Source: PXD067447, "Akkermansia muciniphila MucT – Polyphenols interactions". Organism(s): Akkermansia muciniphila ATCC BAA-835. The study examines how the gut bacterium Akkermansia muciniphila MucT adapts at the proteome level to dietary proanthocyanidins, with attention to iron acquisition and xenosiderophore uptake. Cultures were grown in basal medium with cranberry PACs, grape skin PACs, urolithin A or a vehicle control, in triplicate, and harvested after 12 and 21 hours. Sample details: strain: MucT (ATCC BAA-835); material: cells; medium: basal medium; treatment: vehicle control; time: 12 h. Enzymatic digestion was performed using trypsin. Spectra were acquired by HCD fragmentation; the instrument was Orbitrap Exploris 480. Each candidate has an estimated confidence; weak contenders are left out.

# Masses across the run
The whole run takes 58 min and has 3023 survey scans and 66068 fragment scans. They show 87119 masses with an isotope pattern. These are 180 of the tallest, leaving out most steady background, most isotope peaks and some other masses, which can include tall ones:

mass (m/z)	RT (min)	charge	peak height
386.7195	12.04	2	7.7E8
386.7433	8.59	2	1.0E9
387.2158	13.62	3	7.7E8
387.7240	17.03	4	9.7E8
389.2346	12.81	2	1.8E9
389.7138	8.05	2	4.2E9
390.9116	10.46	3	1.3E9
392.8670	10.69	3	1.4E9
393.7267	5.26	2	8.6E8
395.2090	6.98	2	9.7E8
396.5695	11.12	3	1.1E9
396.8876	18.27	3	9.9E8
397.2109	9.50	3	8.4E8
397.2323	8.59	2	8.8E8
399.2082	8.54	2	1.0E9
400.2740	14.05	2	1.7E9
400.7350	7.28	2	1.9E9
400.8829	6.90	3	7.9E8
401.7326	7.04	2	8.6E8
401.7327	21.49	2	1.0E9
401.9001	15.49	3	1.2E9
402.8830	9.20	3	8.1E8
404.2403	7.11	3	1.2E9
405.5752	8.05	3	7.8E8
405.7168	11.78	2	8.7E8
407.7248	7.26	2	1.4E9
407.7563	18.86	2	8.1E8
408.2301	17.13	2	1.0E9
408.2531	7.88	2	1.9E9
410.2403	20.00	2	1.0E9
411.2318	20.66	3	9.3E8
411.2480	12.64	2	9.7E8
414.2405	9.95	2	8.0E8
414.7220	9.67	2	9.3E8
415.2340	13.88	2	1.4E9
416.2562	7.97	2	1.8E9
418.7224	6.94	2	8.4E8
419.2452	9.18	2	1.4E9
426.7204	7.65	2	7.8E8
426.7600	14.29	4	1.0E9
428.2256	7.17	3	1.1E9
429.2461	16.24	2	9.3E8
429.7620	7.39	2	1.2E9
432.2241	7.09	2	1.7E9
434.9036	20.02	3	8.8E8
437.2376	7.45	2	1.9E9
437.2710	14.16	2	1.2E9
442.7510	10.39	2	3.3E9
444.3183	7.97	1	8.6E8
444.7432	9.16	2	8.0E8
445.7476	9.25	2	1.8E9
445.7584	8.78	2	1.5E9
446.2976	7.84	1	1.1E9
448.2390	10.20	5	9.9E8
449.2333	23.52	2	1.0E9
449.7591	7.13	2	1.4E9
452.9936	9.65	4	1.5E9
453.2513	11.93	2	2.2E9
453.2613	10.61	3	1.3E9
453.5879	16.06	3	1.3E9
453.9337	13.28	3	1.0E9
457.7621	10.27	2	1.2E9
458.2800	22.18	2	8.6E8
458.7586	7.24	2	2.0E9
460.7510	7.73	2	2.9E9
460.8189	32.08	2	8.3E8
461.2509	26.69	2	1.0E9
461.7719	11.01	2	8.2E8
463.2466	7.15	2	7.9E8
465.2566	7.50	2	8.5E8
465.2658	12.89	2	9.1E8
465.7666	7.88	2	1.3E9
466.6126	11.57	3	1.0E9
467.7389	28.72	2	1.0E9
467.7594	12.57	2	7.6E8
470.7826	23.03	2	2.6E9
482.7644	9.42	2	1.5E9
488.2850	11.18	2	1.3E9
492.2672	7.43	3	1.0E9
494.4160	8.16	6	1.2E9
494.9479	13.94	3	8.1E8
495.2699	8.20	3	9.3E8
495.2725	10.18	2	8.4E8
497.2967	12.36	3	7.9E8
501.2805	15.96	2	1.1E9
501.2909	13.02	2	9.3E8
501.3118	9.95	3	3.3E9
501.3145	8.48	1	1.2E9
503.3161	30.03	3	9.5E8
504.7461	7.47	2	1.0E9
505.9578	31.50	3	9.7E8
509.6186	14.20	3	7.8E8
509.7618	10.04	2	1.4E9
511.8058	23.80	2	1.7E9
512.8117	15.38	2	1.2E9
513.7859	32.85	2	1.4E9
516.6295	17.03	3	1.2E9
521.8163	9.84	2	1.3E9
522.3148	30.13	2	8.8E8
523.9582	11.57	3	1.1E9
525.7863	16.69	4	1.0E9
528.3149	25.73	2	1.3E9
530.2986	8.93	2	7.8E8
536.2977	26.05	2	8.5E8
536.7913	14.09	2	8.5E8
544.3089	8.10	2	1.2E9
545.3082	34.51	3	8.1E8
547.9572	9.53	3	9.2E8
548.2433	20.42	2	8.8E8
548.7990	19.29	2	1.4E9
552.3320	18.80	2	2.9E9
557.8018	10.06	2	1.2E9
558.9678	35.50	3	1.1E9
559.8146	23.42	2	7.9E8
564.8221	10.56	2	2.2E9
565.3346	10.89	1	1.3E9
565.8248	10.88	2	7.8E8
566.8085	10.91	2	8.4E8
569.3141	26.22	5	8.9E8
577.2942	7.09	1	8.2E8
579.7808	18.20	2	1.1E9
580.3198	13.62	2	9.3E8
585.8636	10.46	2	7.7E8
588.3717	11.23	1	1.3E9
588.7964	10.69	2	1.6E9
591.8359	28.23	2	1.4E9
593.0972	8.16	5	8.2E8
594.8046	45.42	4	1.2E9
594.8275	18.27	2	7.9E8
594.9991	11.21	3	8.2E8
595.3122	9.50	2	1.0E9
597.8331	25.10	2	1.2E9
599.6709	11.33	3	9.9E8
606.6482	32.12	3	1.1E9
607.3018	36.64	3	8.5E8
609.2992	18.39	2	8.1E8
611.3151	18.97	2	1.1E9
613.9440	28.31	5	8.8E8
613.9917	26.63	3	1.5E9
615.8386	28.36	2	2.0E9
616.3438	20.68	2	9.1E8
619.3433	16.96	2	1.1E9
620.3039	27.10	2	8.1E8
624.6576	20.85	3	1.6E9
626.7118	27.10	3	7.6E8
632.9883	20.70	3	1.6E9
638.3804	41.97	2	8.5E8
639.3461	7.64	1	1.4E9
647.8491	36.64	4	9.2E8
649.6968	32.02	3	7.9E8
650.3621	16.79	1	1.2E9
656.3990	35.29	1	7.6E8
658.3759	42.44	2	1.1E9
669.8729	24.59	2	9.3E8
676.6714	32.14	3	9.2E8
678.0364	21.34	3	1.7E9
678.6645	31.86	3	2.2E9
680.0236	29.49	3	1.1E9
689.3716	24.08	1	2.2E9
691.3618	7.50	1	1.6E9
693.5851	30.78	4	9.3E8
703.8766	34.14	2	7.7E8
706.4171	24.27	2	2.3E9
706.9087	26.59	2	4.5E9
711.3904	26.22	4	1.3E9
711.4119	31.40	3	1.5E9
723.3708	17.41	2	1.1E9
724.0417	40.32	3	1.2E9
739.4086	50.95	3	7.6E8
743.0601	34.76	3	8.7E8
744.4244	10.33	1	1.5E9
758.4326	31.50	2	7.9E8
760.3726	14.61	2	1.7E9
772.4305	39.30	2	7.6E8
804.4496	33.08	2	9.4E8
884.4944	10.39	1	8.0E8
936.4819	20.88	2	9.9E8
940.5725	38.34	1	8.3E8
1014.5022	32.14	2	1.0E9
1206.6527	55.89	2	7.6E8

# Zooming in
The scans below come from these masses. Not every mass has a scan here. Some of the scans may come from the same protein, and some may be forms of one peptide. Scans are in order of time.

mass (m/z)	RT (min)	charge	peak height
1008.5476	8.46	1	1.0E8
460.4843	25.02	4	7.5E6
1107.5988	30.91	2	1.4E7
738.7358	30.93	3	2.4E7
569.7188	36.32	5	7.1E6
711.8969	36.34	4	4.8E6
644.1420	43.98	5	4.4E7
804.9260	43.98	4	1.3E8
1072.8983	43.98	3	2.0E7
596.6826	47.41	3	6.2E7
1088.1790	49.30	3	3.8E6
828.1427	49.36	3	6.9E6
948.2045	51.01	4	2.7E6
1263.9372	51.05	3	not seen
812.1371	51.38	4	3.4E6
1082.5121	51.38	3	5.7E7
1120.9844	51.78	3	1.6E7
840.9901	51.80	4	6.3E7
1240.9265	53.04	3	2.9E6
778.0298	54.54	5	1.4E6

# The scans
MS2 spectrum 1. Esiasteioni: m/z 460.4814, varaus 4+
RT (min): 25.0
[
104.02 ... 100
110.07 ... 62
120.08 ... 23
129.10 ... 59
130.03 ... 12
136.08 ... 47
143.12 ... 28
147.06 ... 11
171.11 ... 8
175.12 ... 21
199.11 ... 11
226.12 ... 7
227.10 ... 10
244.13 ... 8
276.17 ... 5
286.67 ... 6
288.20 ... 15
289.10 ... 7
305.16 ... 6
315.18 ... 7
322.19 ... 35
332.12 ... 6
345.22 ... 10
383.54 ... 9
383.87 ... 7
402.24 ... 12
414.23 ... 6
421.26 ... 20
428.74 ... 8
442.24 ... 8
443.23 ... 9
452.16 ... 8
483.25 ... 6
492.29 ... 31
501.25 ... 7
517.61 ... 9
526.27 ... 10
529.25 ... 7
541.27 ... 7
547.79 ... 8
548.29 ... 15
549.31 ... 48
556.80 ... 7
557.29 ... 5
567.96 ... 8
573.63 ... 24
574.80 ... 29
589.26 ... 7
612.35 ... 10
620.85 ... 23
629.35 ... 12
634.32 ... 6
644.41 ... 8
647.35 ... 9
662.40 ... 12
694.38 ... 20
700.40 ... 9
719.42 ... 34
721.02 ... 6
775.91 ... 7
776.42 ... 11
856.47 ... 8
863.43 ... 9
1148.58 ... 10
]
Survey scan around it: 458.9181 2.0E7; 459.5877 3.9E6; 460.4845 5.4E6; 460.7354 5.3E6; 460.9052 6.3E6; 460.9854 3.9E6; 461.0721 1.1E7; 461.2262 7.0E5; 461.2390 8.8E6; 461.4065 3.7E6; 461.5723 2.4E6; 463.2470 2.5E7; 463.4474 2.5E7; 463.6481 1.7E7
Putative peptide: C[Propionamide]NYFKQQHGLGAVFR
Certainty: 0.75
Alternatives: none
Source protein: Twitching motility protein (Amuc_0166, B2ULW6), if the peptide is right
Peak identities: 110.07 imm(H), 549.31 y5, 136.08 imm(Y), 322.19 y2, 719.42 y7, 492.29 y4, 143.12 int GL-CO, 620.85 y11 2+, 120.08 imm(F), 175.12 y1, 694.38 y12 2+, 421.26 y3, 548.29 y10-NH3 2+, 662.40 y6, 147.06 a1, 776.42 y13 2+ 13C, 517.61 y13 3+, 428.74 y8 2+, 171.11 int GL, 452.16 b3, 856.47 y8, 775.91 y13 2+, 289.10 b2, 556.80 y10 2+, 589.26 b9 2+, 414.23 y11 3+, 305.16 y2-NH3, 276.17 int FK

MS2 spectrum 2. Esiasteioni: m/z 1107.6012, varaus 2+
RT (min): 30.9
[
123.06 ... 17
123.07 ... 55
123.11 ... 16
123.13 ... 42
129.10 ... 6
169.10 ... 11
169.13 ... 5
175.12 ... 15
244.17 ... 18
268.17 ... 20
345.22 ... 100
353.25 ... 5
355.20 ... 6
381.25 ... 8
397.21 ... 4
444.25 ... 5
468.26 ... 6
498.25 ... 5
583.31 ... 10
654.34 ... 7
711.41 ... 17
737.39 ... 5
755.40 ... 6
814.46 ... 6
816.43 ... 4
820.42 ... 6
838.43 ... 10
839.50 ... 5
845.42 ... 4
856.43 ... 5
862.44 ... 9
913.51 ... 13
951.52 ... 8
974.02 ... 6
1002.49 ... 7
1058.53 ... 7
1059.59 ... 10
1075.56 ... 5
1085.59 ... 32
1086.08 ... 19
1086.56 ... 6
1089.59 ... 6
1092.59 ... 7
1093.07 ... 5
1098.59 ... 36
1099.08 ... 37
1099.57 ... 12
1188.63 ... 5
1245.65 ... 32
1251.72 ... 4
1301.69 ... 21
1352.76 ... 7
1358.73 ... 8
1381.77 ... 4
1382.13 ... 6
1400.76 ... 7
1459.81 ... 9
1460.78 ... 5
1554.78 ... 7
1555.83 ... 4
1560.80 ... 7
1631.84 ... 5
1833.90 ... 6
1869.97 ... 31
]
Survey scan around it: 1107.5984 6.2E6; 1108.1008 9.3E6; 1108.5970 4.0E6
Putative peptide: SIVTQREVPLQTPSFADGLR
Certainty: 0.90
Alternatives: none
Source protein: Twitching motility protein (Amuc_0166, B2ULW6)
Peak identities: 345.22 y3, 1099.08 precursor-NH3 2+, 1098.59 precursor-H2O 2+, 1869.97 b17, 1301.69 y12, 175.12 y1, 913.51 b8, 862.44 y8, 1352.76 b12, 1400.76 y13, 814.46 b7, 845.42 y8-NH3, 1251.72 b11

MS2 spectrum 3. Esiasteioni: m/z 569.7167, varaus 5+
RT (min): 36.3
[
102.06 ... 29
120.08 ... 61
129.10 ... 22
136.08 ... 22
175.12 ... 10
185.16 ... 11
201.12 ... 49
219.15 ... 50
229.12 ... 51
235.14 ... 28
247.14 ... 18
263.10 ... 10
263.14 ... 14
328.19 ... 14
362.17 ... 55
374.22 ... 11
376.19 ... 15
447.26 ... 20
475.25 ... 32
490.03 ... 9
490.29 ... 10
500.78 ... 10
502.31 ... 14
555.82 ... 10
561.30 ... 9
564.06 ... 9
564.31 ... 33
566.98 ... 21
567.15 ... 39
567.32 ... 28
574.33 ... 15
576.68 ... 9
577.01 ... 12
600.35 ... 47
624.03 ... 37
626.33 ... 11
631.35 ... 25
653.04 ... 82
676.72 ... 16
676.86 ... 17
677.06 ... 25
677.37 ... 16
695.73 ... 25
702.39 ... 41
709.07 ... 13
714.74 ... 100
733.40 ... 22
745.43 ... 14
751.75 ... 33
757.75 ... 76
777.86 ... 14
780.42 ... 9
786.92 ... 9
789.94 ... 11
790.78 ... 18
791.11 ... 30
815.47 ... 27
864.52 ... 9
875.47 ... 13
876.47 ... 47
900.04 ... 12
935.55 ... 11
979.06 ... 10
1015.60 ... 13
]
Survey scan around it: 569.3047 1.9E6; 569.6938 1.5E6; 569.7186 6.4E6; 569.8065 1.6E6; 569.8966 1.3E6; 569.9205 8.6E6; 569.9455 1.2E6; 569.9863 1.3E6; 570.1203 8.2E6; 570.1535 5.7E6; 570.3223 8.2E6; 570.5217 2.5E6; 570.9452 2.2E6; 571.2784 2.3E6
Putative peptide: VFDLVEGGASAASLREKVSLLAEKAQR
Certainty: 0.99
Alternatives: none
Source protein: Thioredoxin family protein (Amuc_2067, B2UPA6)
Peak identities: 714.74 y21 3+, 653.04 y18 3+, 757.75 y22 3+, 120.08 imm(F), 362.17 b3, 229.12 int DL, 219.15 a2, 201.12 int SL, 600.35 y16 3+, 702.39 y6, 624.03 y17 3+, 475.25 b4, 102.06 imm(E), 815.47 y7, 631.35 y5, 695.73 y20 3+, 677.06 y19 3+ 13C, 447.26 a4, 247.14 b2, 790.78 y23 3+, 676.72 y19 3+, 677.37 b20 3+, 376.19 int FDL, 574.33 b5, 502.31 y4, 328.19 int DLV, 1015.60 y9, 577.01 y15 3+ 13C, 900.04 y16 2+, 374.22 y3, 935.55 y17 2+, 979.06 y18 2+, 175.12 y1, 263.10 int FD, 864.52 y15 2+, 576.68 y15 3+

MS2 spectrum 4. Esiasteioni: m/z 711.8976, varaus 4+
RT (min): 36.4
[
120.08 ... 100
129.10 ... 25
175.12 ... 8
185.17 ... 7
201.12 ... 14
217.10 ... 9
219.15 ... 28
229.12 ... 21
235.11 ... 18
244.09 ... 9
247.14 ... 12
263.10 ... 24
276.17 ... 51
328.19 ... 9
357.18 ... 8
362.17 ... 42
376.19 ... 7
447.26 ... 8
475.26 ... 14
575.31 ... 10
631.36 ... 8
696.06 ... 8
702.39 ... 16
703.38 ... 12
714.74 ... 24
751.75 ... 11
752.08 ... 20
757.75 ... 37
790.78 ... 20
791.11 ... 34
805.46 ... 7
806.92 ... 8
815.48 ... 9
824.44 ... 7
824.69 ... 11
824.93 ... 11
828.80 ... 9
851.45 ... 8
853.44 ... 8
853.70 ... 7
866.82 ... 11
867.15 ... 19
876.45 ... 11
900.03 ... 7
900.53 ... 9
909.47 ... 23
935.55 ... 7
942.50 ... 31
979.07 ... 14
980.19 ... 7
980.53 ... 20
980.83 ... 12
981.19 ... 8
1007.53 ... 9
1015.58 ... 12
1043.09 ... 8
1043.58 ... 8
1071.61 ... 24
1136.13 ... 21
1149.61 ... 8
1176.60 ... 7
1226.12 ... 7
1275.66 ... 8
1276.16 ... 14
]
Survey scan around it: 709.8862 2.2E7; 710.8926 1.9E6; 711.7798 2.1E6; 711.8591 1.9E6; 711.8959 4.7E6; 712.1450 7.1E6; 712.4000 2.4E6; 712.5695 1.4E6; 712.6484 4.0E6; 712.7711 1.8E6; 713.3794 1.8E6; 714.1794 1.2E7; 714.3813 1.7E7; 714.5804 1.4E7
The same neutral mass as scan 3, at another charge and at about the same time. Recurring here: that scan's y7, y9, y16 2+, y17 2+, y18 2+, y21 3+, y22 3+ and y23 3+.
Putative peptide: VFDLVEGGASAASLREKVSLLAEKAQR
Certainty: 0.99
Alternatives: none
Source protein: Thioredoxin family protein (Amuc_2067, B2UPA6)
Peak identities: 120.08 imm(F), 362.17 b3, 757.75 y22 3+, 791.11 y23 3+ 13C, 219.15 a2, 1071.61 y21 2+, 263.10 int FD, 714.74 y21 3+, 1136.13 y22 2+, 229.12 int DL, 790.78 y23 3+, 867.15 y25 3+ 13C, 235.11 int FD-CO, 702.39 y6, 979.07 y18 2+, 475.26 b4, 201.12 int SL, 1015.58 y9, 247.14 b2, 866.82 y25 3+, 900.53 y16 2+ 13C, 244.09 int EGG, 815.48 y7, 328.19 int DLV, 175.12 y1, 1043.09 y20 2+, 447.26 a4, 631.36 y5, 900.03 y16 2+, 376.19 int FDL, 935.55 y17 2+

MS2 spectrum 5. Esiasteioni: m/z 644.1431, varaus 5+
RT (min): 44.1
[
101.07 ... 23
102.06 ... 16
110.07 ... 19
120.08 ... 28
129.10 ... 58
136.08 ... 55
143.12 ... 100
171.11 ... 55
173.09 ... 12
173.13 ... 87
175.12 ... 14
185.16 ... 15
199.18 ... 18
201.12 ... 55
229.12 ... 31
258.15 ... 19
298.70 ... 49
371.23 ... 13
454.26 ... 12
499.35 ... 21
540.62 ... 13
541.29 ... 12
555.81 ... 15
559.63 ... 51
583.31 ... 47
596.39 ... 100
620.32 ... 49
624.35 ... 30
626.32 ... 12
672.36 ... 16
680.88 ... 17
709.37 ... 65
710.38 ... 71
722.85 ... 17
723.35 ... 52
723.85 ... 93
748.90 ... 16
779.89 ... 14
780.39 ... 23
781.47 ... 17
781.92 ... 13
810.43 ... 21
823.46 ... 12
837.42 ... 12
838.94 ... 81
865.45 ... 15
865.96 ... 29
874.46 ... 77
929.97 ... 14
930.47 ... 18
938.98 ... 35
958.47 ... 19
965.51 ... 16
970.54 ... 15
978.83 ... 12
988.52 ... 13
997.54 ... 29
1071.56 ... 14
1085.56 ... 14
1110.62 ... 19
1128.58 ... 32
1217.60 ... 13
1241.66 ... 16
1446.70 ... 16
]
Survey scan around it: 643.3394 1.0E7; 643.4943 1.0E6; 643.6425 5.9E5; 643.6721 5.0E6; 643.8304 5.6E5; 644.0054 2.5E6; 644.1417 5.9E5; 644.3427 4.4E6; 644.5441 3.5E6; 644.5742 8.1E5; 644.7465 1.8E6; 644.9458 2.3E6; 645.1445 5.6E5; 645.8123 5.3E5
Putative peptide: AVIDQYFKYLVEAGGSDLHLSEGQPPKVR
Certainty: 0.99
Alternatives: none
Source protein: Twitching motility protein (Amuc_0166, B2ULW6)
Peak identities: 596.39 y5, 143.12 a2, 838.94 y16 2+, 874.46 y17 2+, 171.11 b2, 136.08 imm(Y), 559.63 y16 3+, 298.70 y5 2+, 583.31 y17 3+, 938.98 y18 2+, 1128.58 b9, 229.12 int ID, 624.35 y11 2+, 997.54 y9, 865.96 y17-H2O 2+ 13C, 120.08 imm(F), 101.07 imm(Q), 810.43 y15 2+, 110.07 imm(H), 1110.62 y10, 930.47 y18-NH3 2+, 680.88 y12 2+, 781.47 y7, 965.51 b8, 102.06 imm(E), 1241.66 b10, 555.81 y10 2+, 865.45 y17-H2O 2+, 175.12 y1, 929.97 y18-H2O 2+, 781.92 y14 2+, 540.62 y15 3+, 988.52 y19 2+, 626.32 y18 3+, 837.42 b7, 454.26 y12 3+
Another precursor seems to contribute: TVGLLPMMDFIPNHVSR [z=3] - 201.12 b2, 258.15 b3, 371.23 b4, 709.37 y6, 958.47 b9

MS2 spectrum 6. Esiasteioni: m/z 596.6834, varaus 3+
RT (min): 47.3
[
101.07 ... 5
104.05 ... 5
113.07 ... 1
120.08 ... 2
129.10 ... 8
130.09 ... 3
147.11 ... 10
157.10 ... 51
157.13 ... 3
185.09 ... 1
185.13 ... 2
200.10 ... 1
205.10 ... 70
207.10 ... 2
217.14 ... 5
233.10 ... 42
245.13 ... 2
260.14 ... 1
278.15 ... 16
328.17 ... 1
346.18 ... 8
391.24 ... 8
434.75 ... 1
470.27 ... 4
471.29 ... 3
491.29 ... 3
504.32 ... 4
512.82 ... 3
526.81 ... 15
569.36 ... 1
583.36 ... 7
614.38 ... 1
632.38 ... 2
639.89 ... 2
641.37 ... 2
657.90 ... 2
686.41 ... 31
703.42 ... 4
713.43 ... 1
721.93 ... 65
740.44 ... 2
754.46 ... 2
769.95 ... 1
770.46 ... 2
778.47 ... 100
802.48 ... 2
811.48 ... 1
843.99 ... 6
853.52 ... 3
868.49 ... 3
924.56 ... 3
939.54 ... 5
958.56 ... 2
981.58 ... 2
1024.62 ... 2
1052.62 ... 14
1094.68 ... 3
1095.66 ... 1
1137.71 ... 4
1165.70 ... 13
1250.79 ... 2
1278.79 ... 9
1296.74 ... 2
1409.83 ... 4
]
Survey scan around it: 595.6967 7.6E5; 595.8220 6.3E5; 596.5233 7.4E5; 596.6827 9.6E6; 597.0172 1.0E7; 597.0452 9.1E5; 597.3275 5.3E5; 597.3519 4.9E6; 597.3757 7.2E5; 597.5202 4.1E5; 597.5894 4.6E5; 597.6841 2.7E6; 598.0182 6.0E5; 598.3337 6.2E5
Putative peptide: TMLAGSLRGVVAQLLMK
Certainty: 0.50
Alternatives: TMLAGSIRGVVAQLLMK, 0.50
Source protein: Twitching motility protein (Amuc_0166, B2ULW6)
Peak identities (best match): 778.47 y15 2+, 205.10 a2, 721.93 y14 2+, 157.10 int GV, 233.10 b2, 686.41 y13 2+, 278.15 y2, 147.11 y1, 346.18 b3, 129.10 y1-H2O, 391.24 y3, 843.99 y16 2+, 101.07 imm(Q), 104.05 imm(M), 217.14 int ML-CO, 504.32 y4, 703.42 y6, 130.09 y1-NH3, 157.13 int LA-CO, 802.48 y7, 245.13 int ML, 657.90 y12 2+, 770.46 y15-NH3 2+ 13C, 185.13 int LA, 632.38 y5, 769.95 y15-NH3 2+, 200.10 int AQ, 328.17 b3-H2O, 260.14 y2-H2O, 614.38 y11 2+

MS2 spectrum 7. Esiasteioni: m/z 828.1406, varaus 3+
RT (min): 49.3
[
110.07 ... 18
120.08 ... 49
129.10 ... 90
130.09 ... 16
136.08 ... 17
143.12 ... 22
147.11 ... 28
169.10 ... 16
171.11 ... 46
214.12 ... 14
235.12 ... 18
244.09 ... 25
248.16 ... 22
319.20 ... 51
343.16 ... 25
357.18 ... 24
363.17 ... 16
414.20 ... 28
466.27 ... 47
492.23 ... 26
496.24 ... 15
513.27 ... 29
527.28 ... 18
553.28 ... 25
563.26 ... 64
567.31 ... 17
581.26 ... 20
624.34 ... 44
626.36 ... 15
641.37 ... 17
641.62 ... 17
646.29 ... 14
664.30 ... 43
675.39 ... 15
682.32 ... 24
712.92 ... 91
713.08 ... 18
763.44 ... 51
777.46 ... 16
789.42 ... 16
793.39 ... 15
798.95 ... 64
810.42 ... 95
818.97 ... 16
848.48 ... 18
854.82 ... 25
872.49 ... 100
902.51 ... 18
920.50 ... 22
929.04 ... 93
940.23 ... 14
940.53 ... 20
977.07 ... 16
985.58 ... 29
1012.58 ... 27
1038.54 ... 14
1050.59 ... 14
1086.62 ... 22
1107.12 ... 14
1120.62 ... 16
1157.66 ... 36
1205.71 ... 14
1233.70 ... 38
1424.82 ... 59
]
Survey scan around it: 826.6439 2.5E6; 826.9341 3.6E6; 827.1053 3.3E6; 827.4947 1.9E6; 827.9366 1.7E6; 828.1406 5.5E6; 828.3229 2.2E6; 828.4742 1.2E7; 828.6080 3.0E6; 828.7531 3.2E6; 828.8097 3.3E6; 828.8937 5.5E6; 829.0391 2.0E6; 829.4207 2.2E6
Putative peptide: VAVNEILFATPAVAAIIREGATQK
Certainty: 0.98
Alternatives: none
Source protein: Twitching motility protein (Amuc_0166, B2ULW6)
Peak identities: 872.49 y17 2+, 929.04 y18 2+, 712.92 y14 2+, 129.10 y1-H2O, 798.95 y16 2+, 1424.82 y14, 763.44 y15 2+, 120.08 imm(F), 171.11 b2, 1157.66 y11, 513.27 b5, 985.58 y19 2+, 147.11 y1, 414.20 int AVNE, 343.16 int VNE, 244.09 int NE, 357.18 int NEI, 143.12 a2, 1086.62 y10, 902.51 y8, 169.10 int PA, 977.07 y19-NH3 2+, 130.09 y1-NH3, 789.42 y7, 626.36 b6, 496.24 b5-NH3, 1107.12 y21 2+, 214.12 int VN

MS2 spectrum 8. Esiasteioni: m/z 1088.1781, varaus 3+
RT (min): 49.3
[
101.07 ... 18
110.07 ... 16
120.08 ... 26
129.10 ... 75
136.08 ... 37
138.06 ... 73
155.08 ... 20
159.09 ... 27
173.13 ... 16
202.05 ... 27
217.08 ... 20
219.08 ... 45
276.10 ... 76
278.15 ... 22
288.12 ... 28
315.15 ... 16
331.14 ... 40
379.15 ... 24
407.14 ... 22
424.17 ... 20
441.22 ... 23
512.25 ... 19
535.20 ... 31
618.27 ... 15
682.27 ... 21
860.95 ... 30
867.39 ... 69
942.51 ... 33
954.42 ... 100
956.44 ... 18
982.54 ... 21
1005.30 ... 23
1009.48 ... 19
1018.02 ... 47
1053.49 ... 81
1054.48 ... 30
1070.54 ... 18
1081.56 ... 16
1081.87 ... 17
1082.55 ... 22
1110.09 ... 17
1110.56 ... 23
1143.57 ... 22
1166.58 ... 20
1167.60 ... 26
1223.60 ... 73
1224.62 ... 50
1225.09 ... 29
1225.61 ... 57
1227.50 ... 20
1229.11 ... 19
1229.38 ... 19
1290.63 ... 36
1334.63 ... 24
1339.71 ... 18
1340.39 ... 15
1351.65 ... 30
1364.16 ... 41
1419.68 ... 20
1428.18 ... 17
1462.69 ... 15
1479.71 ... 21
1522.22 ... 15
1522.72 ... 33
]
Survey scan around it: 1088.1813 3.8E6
Putative peptide: AM[Oxidation]GMQFMDDAIWQKLQQGIVSPEEAYMK via the M+1 peak
Certainty: 0.85
Alternatives: SMGMQFMDDAIWQKLQQGIVSPEEAYMK via the M+1 peak, 0.10
Source protein: Twitching motility protein (Amuc_0166, B2ULW6)
Peak identities (best match): 954.42 y8, 1053.49 y9, 276.10 b3, 129.10 y1-H2O, 1223.60 y11, 867.39 y7, 1018.02 y17 2+, 219.08 b2, 1364.16 y23 2+, 136.08 imm(Y), 1290.63 y22 2+, 1522.72 y26 2+ 13C, 535.20 b5, 1351.65 y12, 860.95 y15 2+, 159.09 imm(W), 120.08 imm(F), 1167.60 y20 2+, 379.15 a4, 1334.63 y12-NH3, 441.22 y3, 278.15 y2, 407.14 b4, 682.27 b6, 1479.71 y13, 1166.58 y10, 1227.50 b11, 1419.68 y24-NH3 2+, 155.08 b2-CH4SO, 512.25 y4, 101.07 imm(Q), 1110.09 y19 2+, 1428.18 y24 2+, 315.15 int WQ, 618.27 b6-CH4SO, 1462.69 y13-NH3, 1522.22 y26 2+

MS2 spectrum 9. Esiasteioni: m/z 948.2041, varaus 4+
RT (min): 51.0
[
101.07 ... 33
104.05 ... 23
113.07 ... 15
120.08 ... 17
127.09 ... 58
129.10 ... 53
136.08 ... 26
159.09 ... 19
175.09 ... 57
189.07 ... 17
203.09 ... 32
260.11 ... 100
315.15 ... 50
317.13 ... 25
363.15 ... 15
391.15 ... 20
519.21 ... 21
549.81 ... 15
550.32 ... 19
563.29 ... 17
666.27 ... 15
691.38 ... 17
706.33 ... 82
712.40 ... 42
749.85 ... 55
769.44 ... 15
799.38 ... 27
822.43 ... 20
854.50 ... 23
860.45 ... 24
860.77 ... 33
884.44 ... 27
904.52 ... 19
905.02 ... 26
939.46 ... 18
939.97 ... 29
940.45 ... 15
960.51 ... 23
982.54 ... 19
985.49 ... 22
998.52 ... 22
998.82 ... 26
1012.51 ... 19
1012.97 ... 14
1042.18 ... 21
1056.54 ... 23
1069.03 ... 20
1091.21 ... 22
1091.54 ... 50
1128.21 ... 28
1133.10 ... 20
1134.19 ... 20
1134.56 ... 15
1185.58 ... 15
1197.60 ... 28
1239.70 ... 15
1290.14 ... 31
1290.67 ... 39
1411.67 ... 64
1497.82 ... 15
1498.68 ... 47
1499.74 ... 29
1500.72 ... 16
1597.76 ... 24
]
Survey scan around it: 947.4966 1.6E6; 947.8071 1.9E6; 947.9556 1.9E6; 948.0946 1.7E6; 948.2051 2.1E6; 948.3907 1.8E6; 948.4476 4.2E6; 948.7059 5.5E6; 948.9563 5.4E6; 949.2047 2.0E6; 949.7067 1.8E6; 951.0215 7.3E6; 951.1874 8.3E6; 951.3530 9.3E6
Putative peptide: AMGMQFMDDAIWQKLQQGIVSPEEAYMKC[Propionamide]IEK
Certainty: 0.70
Alternatives: none
Source protein: Twitching motility protein (Amuc_0166, B2ULW6), if the peptide is right
Peak identities: 260.11 b3, 706.33 y11 2+, 1411.67 y11, 175.09 a2, 749.85 y12 2+, 129.10 y1-H2O, 1091.54 y27 3+ 13C, 315.15 int WQ, 1498.68 y12, 101.07 imm(Q), 203.09 b2, 1290.14 y21 2+, 939.97 y16-NH3 2+, 799.38 y13 2+, 884.44 y15 2+, 136.08 imm(Y), 317.13 int GMQ, 1597.76 y13, 860.45 y21 3+, 104.05 imm(M), 1056.54 y8, 1091.21 y27 3+, 985.49 y7, 1042.18 y26 3+, 519.21 b5, 1133.10 y19 2+, 822.43 y6, 391.15 b4, 1069.03 y18 2+, 1012.51 y17 2+, 159.09 imm(W), 939.46 y16-H2O 2+, 120.08 imm(F), 563.29 y4, 691.38 y5, 189.07 int MG, 666.27 b6, 363.15 a4, 1185.58 y9

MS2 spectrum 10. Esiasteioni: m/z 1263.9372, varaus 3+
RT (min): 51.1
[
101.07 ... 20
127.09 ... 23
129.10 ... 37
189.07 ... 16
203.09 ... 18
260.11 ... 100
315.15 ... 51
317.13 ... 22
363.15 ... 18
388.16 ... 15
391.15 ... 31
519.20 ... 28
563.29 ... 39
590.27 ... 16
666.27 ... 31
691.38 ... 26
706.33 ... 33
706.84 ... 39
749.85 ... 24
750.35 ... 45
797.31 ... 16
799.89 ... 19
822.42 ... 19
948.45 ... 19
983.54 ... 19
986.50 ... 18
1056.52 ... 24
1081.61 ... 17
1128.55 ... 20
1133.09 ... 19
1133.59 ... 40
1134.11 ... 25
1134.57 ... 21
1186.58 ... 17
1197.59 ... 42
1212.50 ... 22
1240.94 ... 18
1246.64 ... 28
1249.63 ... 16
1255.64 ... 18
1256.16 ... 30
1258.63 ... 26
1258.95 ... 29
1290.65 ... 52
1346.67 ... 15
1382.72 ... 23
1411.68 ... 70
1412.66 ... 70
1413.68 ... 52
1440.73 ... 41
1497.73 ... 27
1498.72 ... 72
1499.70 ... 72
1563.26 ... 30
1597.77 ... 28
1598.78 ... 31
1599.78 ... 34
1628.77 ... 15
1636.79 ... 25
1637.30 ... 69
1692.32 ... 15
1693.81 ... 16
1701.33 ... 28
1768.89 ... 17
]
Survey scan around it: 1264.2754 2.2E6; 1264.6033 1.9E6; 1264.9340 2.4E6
Putative peptide: AMGMQFMDDAIWQKLQQGIVSPEEAYMKC[Propionamide]IEK
Certainty: 0.40
Alternatives: none
Source protein: Twitching motility protein (Amuc_0166, B2ULW6), if the peptide is right
Peak identities: 260.11 b3, 1498.72 y12, 1411.68 y11, 1133.59 y19 2+ 13C, 563.29 y4, 706.84 y11 2+ 13C, 129.10 y1-H2O, 1599.78 y13 13C2, 706.33 y11 2+, 1598.78 y13 13C, 666.27 b6, 391.15 b4, 1597.77 y13, 519.20 b5, 691.38 y5, 749.85 y12 2+, 1056.52 y8, 317.13 int GMQ, 101.07 imm(Q), 1133.09 y19 2+, 948.45 y16 2+, 822.42 y6, 203.09 b2, 363.15 a4, 1693.81 y14-NH3, 797.31 b7

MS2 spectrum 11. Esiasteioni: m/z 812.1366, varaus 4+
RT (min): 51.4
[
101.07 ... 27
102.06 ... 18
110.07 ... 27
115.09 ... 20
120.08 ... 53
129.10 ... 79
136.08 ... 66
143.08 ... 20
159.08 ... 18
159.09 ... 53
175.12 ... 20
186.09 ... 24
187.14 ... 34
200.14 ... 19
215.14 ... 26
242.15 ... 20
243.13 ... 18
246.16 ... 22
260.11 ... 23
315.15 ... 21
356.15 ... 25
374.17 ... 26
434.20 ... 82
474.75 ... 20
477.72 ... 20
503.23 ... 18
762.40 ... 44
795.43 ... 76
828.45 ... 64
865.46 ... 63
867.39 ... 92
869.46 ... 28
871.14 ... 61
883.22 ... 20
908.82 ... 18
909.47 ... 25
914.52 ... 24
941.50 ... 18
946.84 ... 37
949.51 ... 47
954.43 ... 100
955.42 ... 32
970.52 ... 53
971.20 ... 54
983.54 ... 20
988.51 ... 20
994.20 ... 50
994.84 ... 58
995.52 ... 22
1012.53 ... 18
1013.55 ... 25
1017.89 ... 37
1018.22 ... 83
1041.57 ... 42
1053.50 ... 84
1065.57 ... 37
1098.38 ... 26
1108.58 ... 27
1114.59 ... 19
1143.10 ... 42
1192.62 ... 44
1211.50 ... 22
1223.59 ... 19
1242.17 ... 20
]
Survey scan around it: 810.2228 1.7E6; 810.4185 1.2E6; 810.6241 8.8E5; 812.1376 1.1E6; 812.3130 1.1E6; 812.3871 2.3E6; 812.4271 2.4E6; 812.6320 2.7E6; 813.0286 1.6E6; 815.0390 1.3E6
Putative peptide: AMGMQFMDDAIWQKLQQGIVSPEEAYMK
Certainty: 0.60
Alternatives: none
Source protein: Twitching motility protein (Amuc_0166, B2ULW6), if the peptide is right
Peak identities: 954.43 y8, 867.39 y7, 1053.50 y9, 434.20 y7 2+, 129.10 y1-H2O, 136.08 imm(Y), 120.08 imm(F), 159.09 imm(W), 1065.57 y18-H2O 2+, 101.07 imm(Q), 260.11 b3, 1211.50 b11, 477.72 y8 2+, 1223.59 y11, 102.06 imm(E)

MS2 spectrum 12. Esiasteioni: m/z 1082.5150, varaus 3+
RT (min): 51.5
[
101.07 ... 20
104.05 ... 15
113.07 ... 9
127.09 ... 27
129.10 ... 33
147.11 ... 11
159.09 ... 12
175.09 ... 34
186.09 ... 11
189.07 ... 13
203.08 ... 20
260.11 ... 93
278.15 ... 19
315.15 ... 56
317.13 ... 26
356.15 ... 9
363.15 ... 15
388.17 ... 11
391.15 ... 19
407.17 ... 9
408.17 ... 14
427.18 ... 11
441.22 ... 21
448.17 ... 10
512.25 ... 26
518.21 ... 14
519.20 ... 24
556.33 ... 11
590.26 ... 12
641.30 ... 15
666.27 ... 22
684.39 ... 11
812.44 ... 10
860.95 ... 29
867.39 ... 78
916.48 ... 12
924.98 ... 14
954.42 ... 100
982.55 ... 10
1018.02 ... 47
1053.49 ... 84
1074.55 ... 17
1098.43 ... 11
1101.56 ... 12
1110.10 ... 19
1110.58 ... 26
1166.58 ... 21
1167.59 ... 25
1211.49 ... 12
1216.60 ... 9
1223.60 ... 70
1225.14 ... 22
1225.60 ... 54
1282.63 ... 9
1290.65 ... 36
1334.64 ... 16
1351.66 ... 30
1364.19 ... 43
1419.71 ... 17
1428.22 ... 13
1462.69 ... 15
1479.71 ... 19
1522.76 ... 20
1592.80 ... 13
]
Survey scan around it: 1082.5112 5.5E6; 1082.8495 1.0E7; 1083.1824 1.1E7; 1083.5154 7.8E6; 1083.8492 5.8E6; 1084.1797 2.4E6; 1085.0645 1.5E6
Putative peptide: AMGMQFMDDAIWQKLQQGIVSPEEAYMK
Certainty: 0.99
Alternatives: none
Source protein: Twitching motility protein (Amuc_0166, B2ULW6)
Peak identities: 954.42 y8, 260.11 b3, 1053.49 y9, 867.39 y7, 1223.60 y11, 315.15 int WQ, 1018.02 y17 2+, 175.09 a2, 129.10 y1-H2O, 1351.66 y12, 860.95 y15 2+, 512.25 y4, 317.13 int GMQ, 1167.59 y20 2+, 519.20 b5, 666.27 b6, 441.22 y3, 1166.58 y10, 203.08 b2, 101.07 imm(Q), 1479.71 y13, 278.15 y2, 391.15 b4, 1074.55 y18 2+, 1334.64 y12-NH3, 641.30 y5, 1462.69 y13-NH3, 104.05 imm(M), 363.15 a4, 924.98 y16 2+, 189.07 int MG, 1592.80 y14, 916.48 y16-NH3 2+, 1101.56 y19-NH3 2+, 159.09 imm(W), 1211.49 b11, 147.11 y1, 186.09 int QG, 448.17 int MGMQ, 1216.60 y21-NH3 2+, 356.15 int PEE, 407.17 int MQF

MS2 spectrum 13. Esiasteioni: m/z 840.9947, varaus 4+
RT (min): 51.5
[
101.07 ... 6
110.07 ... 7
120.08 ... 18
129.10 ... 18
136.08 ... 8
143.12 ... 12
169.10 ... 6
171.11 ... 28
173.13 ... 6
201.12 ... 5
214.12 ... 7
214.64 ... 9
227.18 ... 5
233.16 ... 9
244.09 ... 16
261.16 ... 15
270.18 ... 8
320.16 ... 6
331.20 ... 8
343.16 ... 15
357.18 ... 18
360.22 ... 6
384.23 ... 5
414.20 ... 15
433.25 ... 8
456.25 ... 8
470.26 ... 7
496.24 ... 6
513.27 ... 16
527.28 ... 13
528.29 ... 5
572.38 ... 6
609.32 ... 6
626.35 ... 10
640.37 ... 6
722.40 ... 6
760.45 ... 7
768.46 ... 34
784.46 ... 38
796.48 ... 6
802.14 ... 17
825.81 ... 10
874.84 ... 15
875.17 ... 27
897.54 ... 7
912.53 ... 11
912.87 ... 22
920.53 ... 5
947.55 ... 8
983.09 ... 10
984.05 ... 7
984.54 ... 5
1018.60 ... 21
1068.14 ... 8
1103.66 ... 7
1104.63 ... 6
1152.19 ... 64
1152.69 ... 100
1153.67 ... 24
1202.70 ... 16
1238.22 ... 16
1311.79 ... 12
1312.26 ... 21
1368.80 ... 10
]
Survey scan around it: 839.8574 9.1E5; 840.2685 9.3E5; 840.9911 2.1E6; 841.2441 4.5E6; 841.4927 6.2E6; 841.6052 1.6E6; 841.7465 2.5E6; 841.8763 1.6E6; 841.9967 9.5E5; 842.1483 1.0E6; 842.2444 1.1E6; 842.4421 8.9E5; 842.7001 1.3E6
Against scan 7, this peptide measures about 878.55 Da heavier. Recurring here: that scan's b2, b5 and b6. Moved by the same mass, divided by the ion's charge: that scan's y14 2+ to 1152.19 (y23 2+ here), y15 2+ to 1202.70 (y24 2+ here), y16 2+ to 1238.22 (y25 2+ here).
Putative peptide: VAVNEILFATPAVAAIIREGATQKIPDVIVGGK
Certainty: 0.90
Alternatives: none
Source protein: Twitching motility protein (Amuc_0166, B2ULW6)
Peak identities: 1152.69 y23 2+ 13C, 1152.19 y23 2+, 784.46 y8, 768.46 y23 3+, 171.11 b2, 875.17 y26 3+ 13C, 1153.67 y11, 912.87 y27 3+ 13C, 1018.60 b20 2+, 357.18 int NEI, 120.08 imm(F), 129.10 y1-H2O, 802.14 y24 3+, 1238.22 y25 2+, 513.27 b5, 244.09 int NE, 1202.70 y24 2+, 874.84 y26 3+, 261.16 y3, 414.20 int AVNE, 343.16 int VNE, 143.12 a2, 912.53 y27 3+, 825.81 y25 3+, 983.09 y19 2+, 626.35 b6, 1068.14 y21 2+, 433.25 int LFAT, 270.18 b3, 947.55 y18 2+, 456.25 int VNEI, 897.54 y9, 214.12 int VN, 470.26 int NEIL, 1103.66 y22 2+, 722.40 b7-NH3, 101.07 imm(Q), 496.24 b5-NH3, 169.10 int PA, 572.38 y6, 320.16 int FAT, 609.32 b6-NH3, 1104.63 b22 2+, 360.22 y4, 384.23 b4, 227.18 int IL

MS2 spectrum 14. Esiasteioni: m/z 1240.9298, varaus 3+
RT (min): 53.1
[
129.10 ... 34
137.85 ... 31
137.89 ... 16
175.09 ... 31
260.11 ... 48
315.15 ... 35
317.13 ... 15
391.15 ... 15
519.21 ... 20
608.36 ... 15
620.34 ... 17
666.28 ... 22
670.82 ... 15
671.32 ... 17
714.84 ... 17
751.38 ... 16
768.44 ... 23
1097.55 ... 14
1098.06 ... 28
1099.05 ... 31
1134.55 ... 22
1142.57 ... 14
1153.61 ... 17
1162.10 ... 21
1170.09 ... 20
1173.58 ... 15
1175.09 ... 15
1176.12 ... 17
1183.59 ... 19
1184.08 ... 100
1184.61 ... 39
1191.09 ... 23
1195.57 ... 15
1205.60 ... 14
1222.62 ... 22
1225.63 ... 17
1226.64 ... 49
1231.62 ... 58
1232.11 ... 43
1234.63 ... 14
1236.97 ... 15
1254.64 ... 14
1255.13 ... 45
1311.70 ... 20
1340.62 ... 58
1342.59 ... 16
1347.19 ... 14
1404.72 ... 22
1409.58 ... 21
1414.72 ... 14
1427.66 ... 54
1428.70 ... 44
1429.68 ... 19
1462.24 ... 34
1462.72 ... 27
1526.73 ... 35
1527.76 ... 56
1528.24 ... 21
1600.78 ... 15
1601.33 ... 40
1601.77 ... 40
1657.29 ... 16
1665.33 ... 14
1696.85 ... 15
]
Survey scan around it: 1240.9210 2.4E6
Putative peptide: AMGMQFMDDAIWQKLQQ[Deamidated]GIVSPEEAYMKCIEK via the M+1 peak
Certainty: 0.40
Alternatives: AMGMQFMDDAIWQKLQ[Deamidated]QGIVSPEEAYMKCIEK via the M+1 peak, 0.40; AMGMQFMDDAIWQ[Deamidated]KLQQGIVSPEEAYMKCIEK via the M+1 peak, 0.10
Source protein: Twitching motility protein (Amuc_0166, B2ULW6)
Peak identities (best match): 1340.62 y11, 1527.76 y26 2+, 1427.66 y12, 260.11 b3, 1255.13 y21 2+, 1526.73 y13, 129.10 y1-H2O, 1462.24 y25 2+, 175.09 a2, 1098.06 y19 2+, 666.28 b6, 1404.72 y24 2+, 1162.10 y20 2+, 519.21 b5, 1311.70 y22 2+, 671.32 y11 2+ 13C, 620.34 y5, 751.38 y6, 1696.85 y15, 391.15 b4, 317.13 int GMQ, 670.82 y11 2+, 1665.33 y28 2+, 1347.19 y23 2+

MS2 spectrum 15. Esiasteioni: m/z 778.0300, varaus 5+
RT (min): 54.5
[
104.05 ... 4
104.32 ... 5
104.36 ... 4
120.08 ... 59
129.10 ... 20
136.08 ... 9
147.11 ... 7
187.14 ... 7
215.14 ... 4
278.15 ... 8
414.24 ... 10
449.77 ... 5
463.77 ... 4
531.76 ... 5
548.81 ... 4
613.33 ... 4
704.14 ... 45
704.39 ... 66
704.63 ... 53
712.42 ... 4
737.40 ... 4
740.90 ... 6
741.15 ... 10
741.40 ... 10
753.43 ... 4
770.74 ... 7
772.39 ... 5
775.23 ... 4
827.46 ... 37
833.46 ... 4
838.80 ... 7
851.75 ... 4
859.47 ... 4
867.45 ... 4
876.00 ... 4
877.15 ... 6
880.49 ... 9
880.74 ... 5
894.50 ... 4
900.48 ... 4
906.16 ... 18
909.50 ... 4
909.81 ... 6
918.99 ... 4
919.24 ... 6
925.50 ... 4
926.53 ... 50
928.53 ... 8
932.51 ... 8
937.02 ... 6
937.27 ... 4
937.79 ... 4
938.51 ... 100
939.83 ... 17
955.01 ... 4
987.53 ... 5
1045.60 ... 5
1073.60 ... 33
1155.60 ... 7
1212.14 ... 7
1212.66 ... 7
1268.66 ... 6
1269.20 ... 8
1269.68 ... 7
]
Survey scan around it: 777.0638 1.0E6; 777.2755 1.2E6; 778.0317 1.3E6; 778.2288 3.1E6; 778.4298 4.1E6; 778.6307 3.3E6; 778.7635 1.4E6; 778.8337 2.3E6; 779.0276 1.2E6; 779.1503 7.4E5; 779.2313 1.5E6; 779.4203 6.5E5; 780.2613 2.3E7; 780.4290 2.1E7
Putative peptide: TIDRIIDVFPSDQQSQVRTMLAGSLRGVVAQLLMK
Certainty: 0.45
Alternatives: TIDRIIDVFPSDQQSQVRTMLAGSIRGVVAQLLMK, 0.45
Source protein: Twitching motility protein (Amuc_0166, B2ULW6)
Peak identities (best match): 938.51 y26 3+, 120.08 imm(F), 926.53 b8, 827.46 b7, 1073.60 b9, 129.10 y1-H2O, 906.16 y25 3+, 414.24 b7 2+, 278.15 y2, 838.80 y23 3+, 147.11 y1, 187.14 a2, 877.15 y24 3+, 987.53 y27 3+, 909.50 b8-NH3, 753.43 y21 3+, 463.77 b8 2+, 215.14 b2, 104.05 imm(M)

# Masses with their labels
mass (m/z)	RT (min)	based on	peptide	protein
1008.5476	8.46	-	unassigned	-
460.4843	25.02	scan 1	C[Propionamide]NYFKQQHGLGAVFR (uncertain)	Twitching motility protein (B2ULW6), if the peptide is right
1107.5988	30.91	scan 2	SIVTQREVPLQTPSFADGLR	Twitching motility protein (B2ULW6)
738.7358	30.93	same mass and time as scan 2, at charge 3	SIVTQREVPLQTPSFADGLR	Twitching motility protein (B2ULW6)
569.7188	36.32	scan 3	VFDLVEGGASAASLREKVSLLAEKAQR	Thioredoxin family protein (B2UPA6)
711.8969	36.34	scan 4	VFDLVEGGASAASLREKVSLLAEKAQR	Thioredoxin family protein (B2UPA6)
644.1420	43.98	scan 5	AVIDQYFKYLVEAGGSDLHLSEGQPPKVR	Twitching motility protein (B2ULW6)
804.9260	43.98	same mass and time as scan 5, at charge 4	AVIDQYFKYLVEAGGSDLHLSEGQPPKVR	Twitching motility protein (B2ULW6)
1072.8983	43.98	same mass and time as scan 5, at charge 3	AVIDQYFKYLVEAGGSDLHLSEGQPPKVR	Twitching motility protein (B2ULW6)
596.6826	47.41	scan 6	TMLAGSLRGVVAQLLMK (I or L uncertain)	Twitching motility protein (B2ULW6)
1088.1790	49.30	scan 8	AM[Oxidation]GMQFMDDAIWQKLQQGIVSPEEAYMK via the M+1 peak	Twitching motility protein (B2ULW6)
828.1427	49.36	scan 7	VAVNEILFATPAVAAIIREGATQK	Twitching motility protein (B2ULW6)
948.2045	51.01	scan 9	AMGMQFMDDAIWQKLQQGIVSPEEAYMKC[Propionamide]IEK (uncertain)	Twitching motility protein (B2ULW6), if the peptide is right
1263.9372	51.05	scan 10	AMGMQFMDDAIWQKLQQGIVSPEEAYMKC[Propionamide]IEK (only a guess)	Twitching motility protein (B2ULW6), if the peptide is right
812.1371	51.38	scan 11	AMGMQFMDDAIWQKLQQGIVSPEEAYMK (uncertain)	Twitching motility protein (B2ULW6), if the peptide is right
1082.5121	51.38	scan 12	AMGMQFMDDAIWQKLQQGIVSPEEAYMK	Twitching motility protein (B2ULW6)
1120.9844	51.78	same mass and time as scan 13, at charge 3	VAVNEILFATPAVAAIIREGATQKIPDVIVGGK	Twitching motility protein (B2ULW6)
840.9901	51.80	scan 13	VAVNEILFATPAVAAIIREGATQKIPDVIVGGK	Twitching motility protein (B2ULW6)
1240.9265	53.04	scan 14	AMGMQFMDDAIWQKLQQ[Deamidated]GIVSPEEAYMKCIEK via the M+1 peak (uncertain)	Twitching motility protein (B2ULW6)
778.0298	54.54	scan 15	TIDRIIDVFPSDQQSQVRTMLAGSLRGVVAQLLMK (I or L uncertain)	Twitching motility protein (B2ULW6)

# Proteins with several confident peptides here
- Scans 2, 5, 6, 7, 8, 12, 13, 14 and 15: 8 peptides of Twitching motility protein (Amuc_0166, B2ULW6). These scans cover residues 2-30, 172-191, 237-271 and 279-343 of its 364 residues. Scans 1, 9, 10 and 11 may belong here too.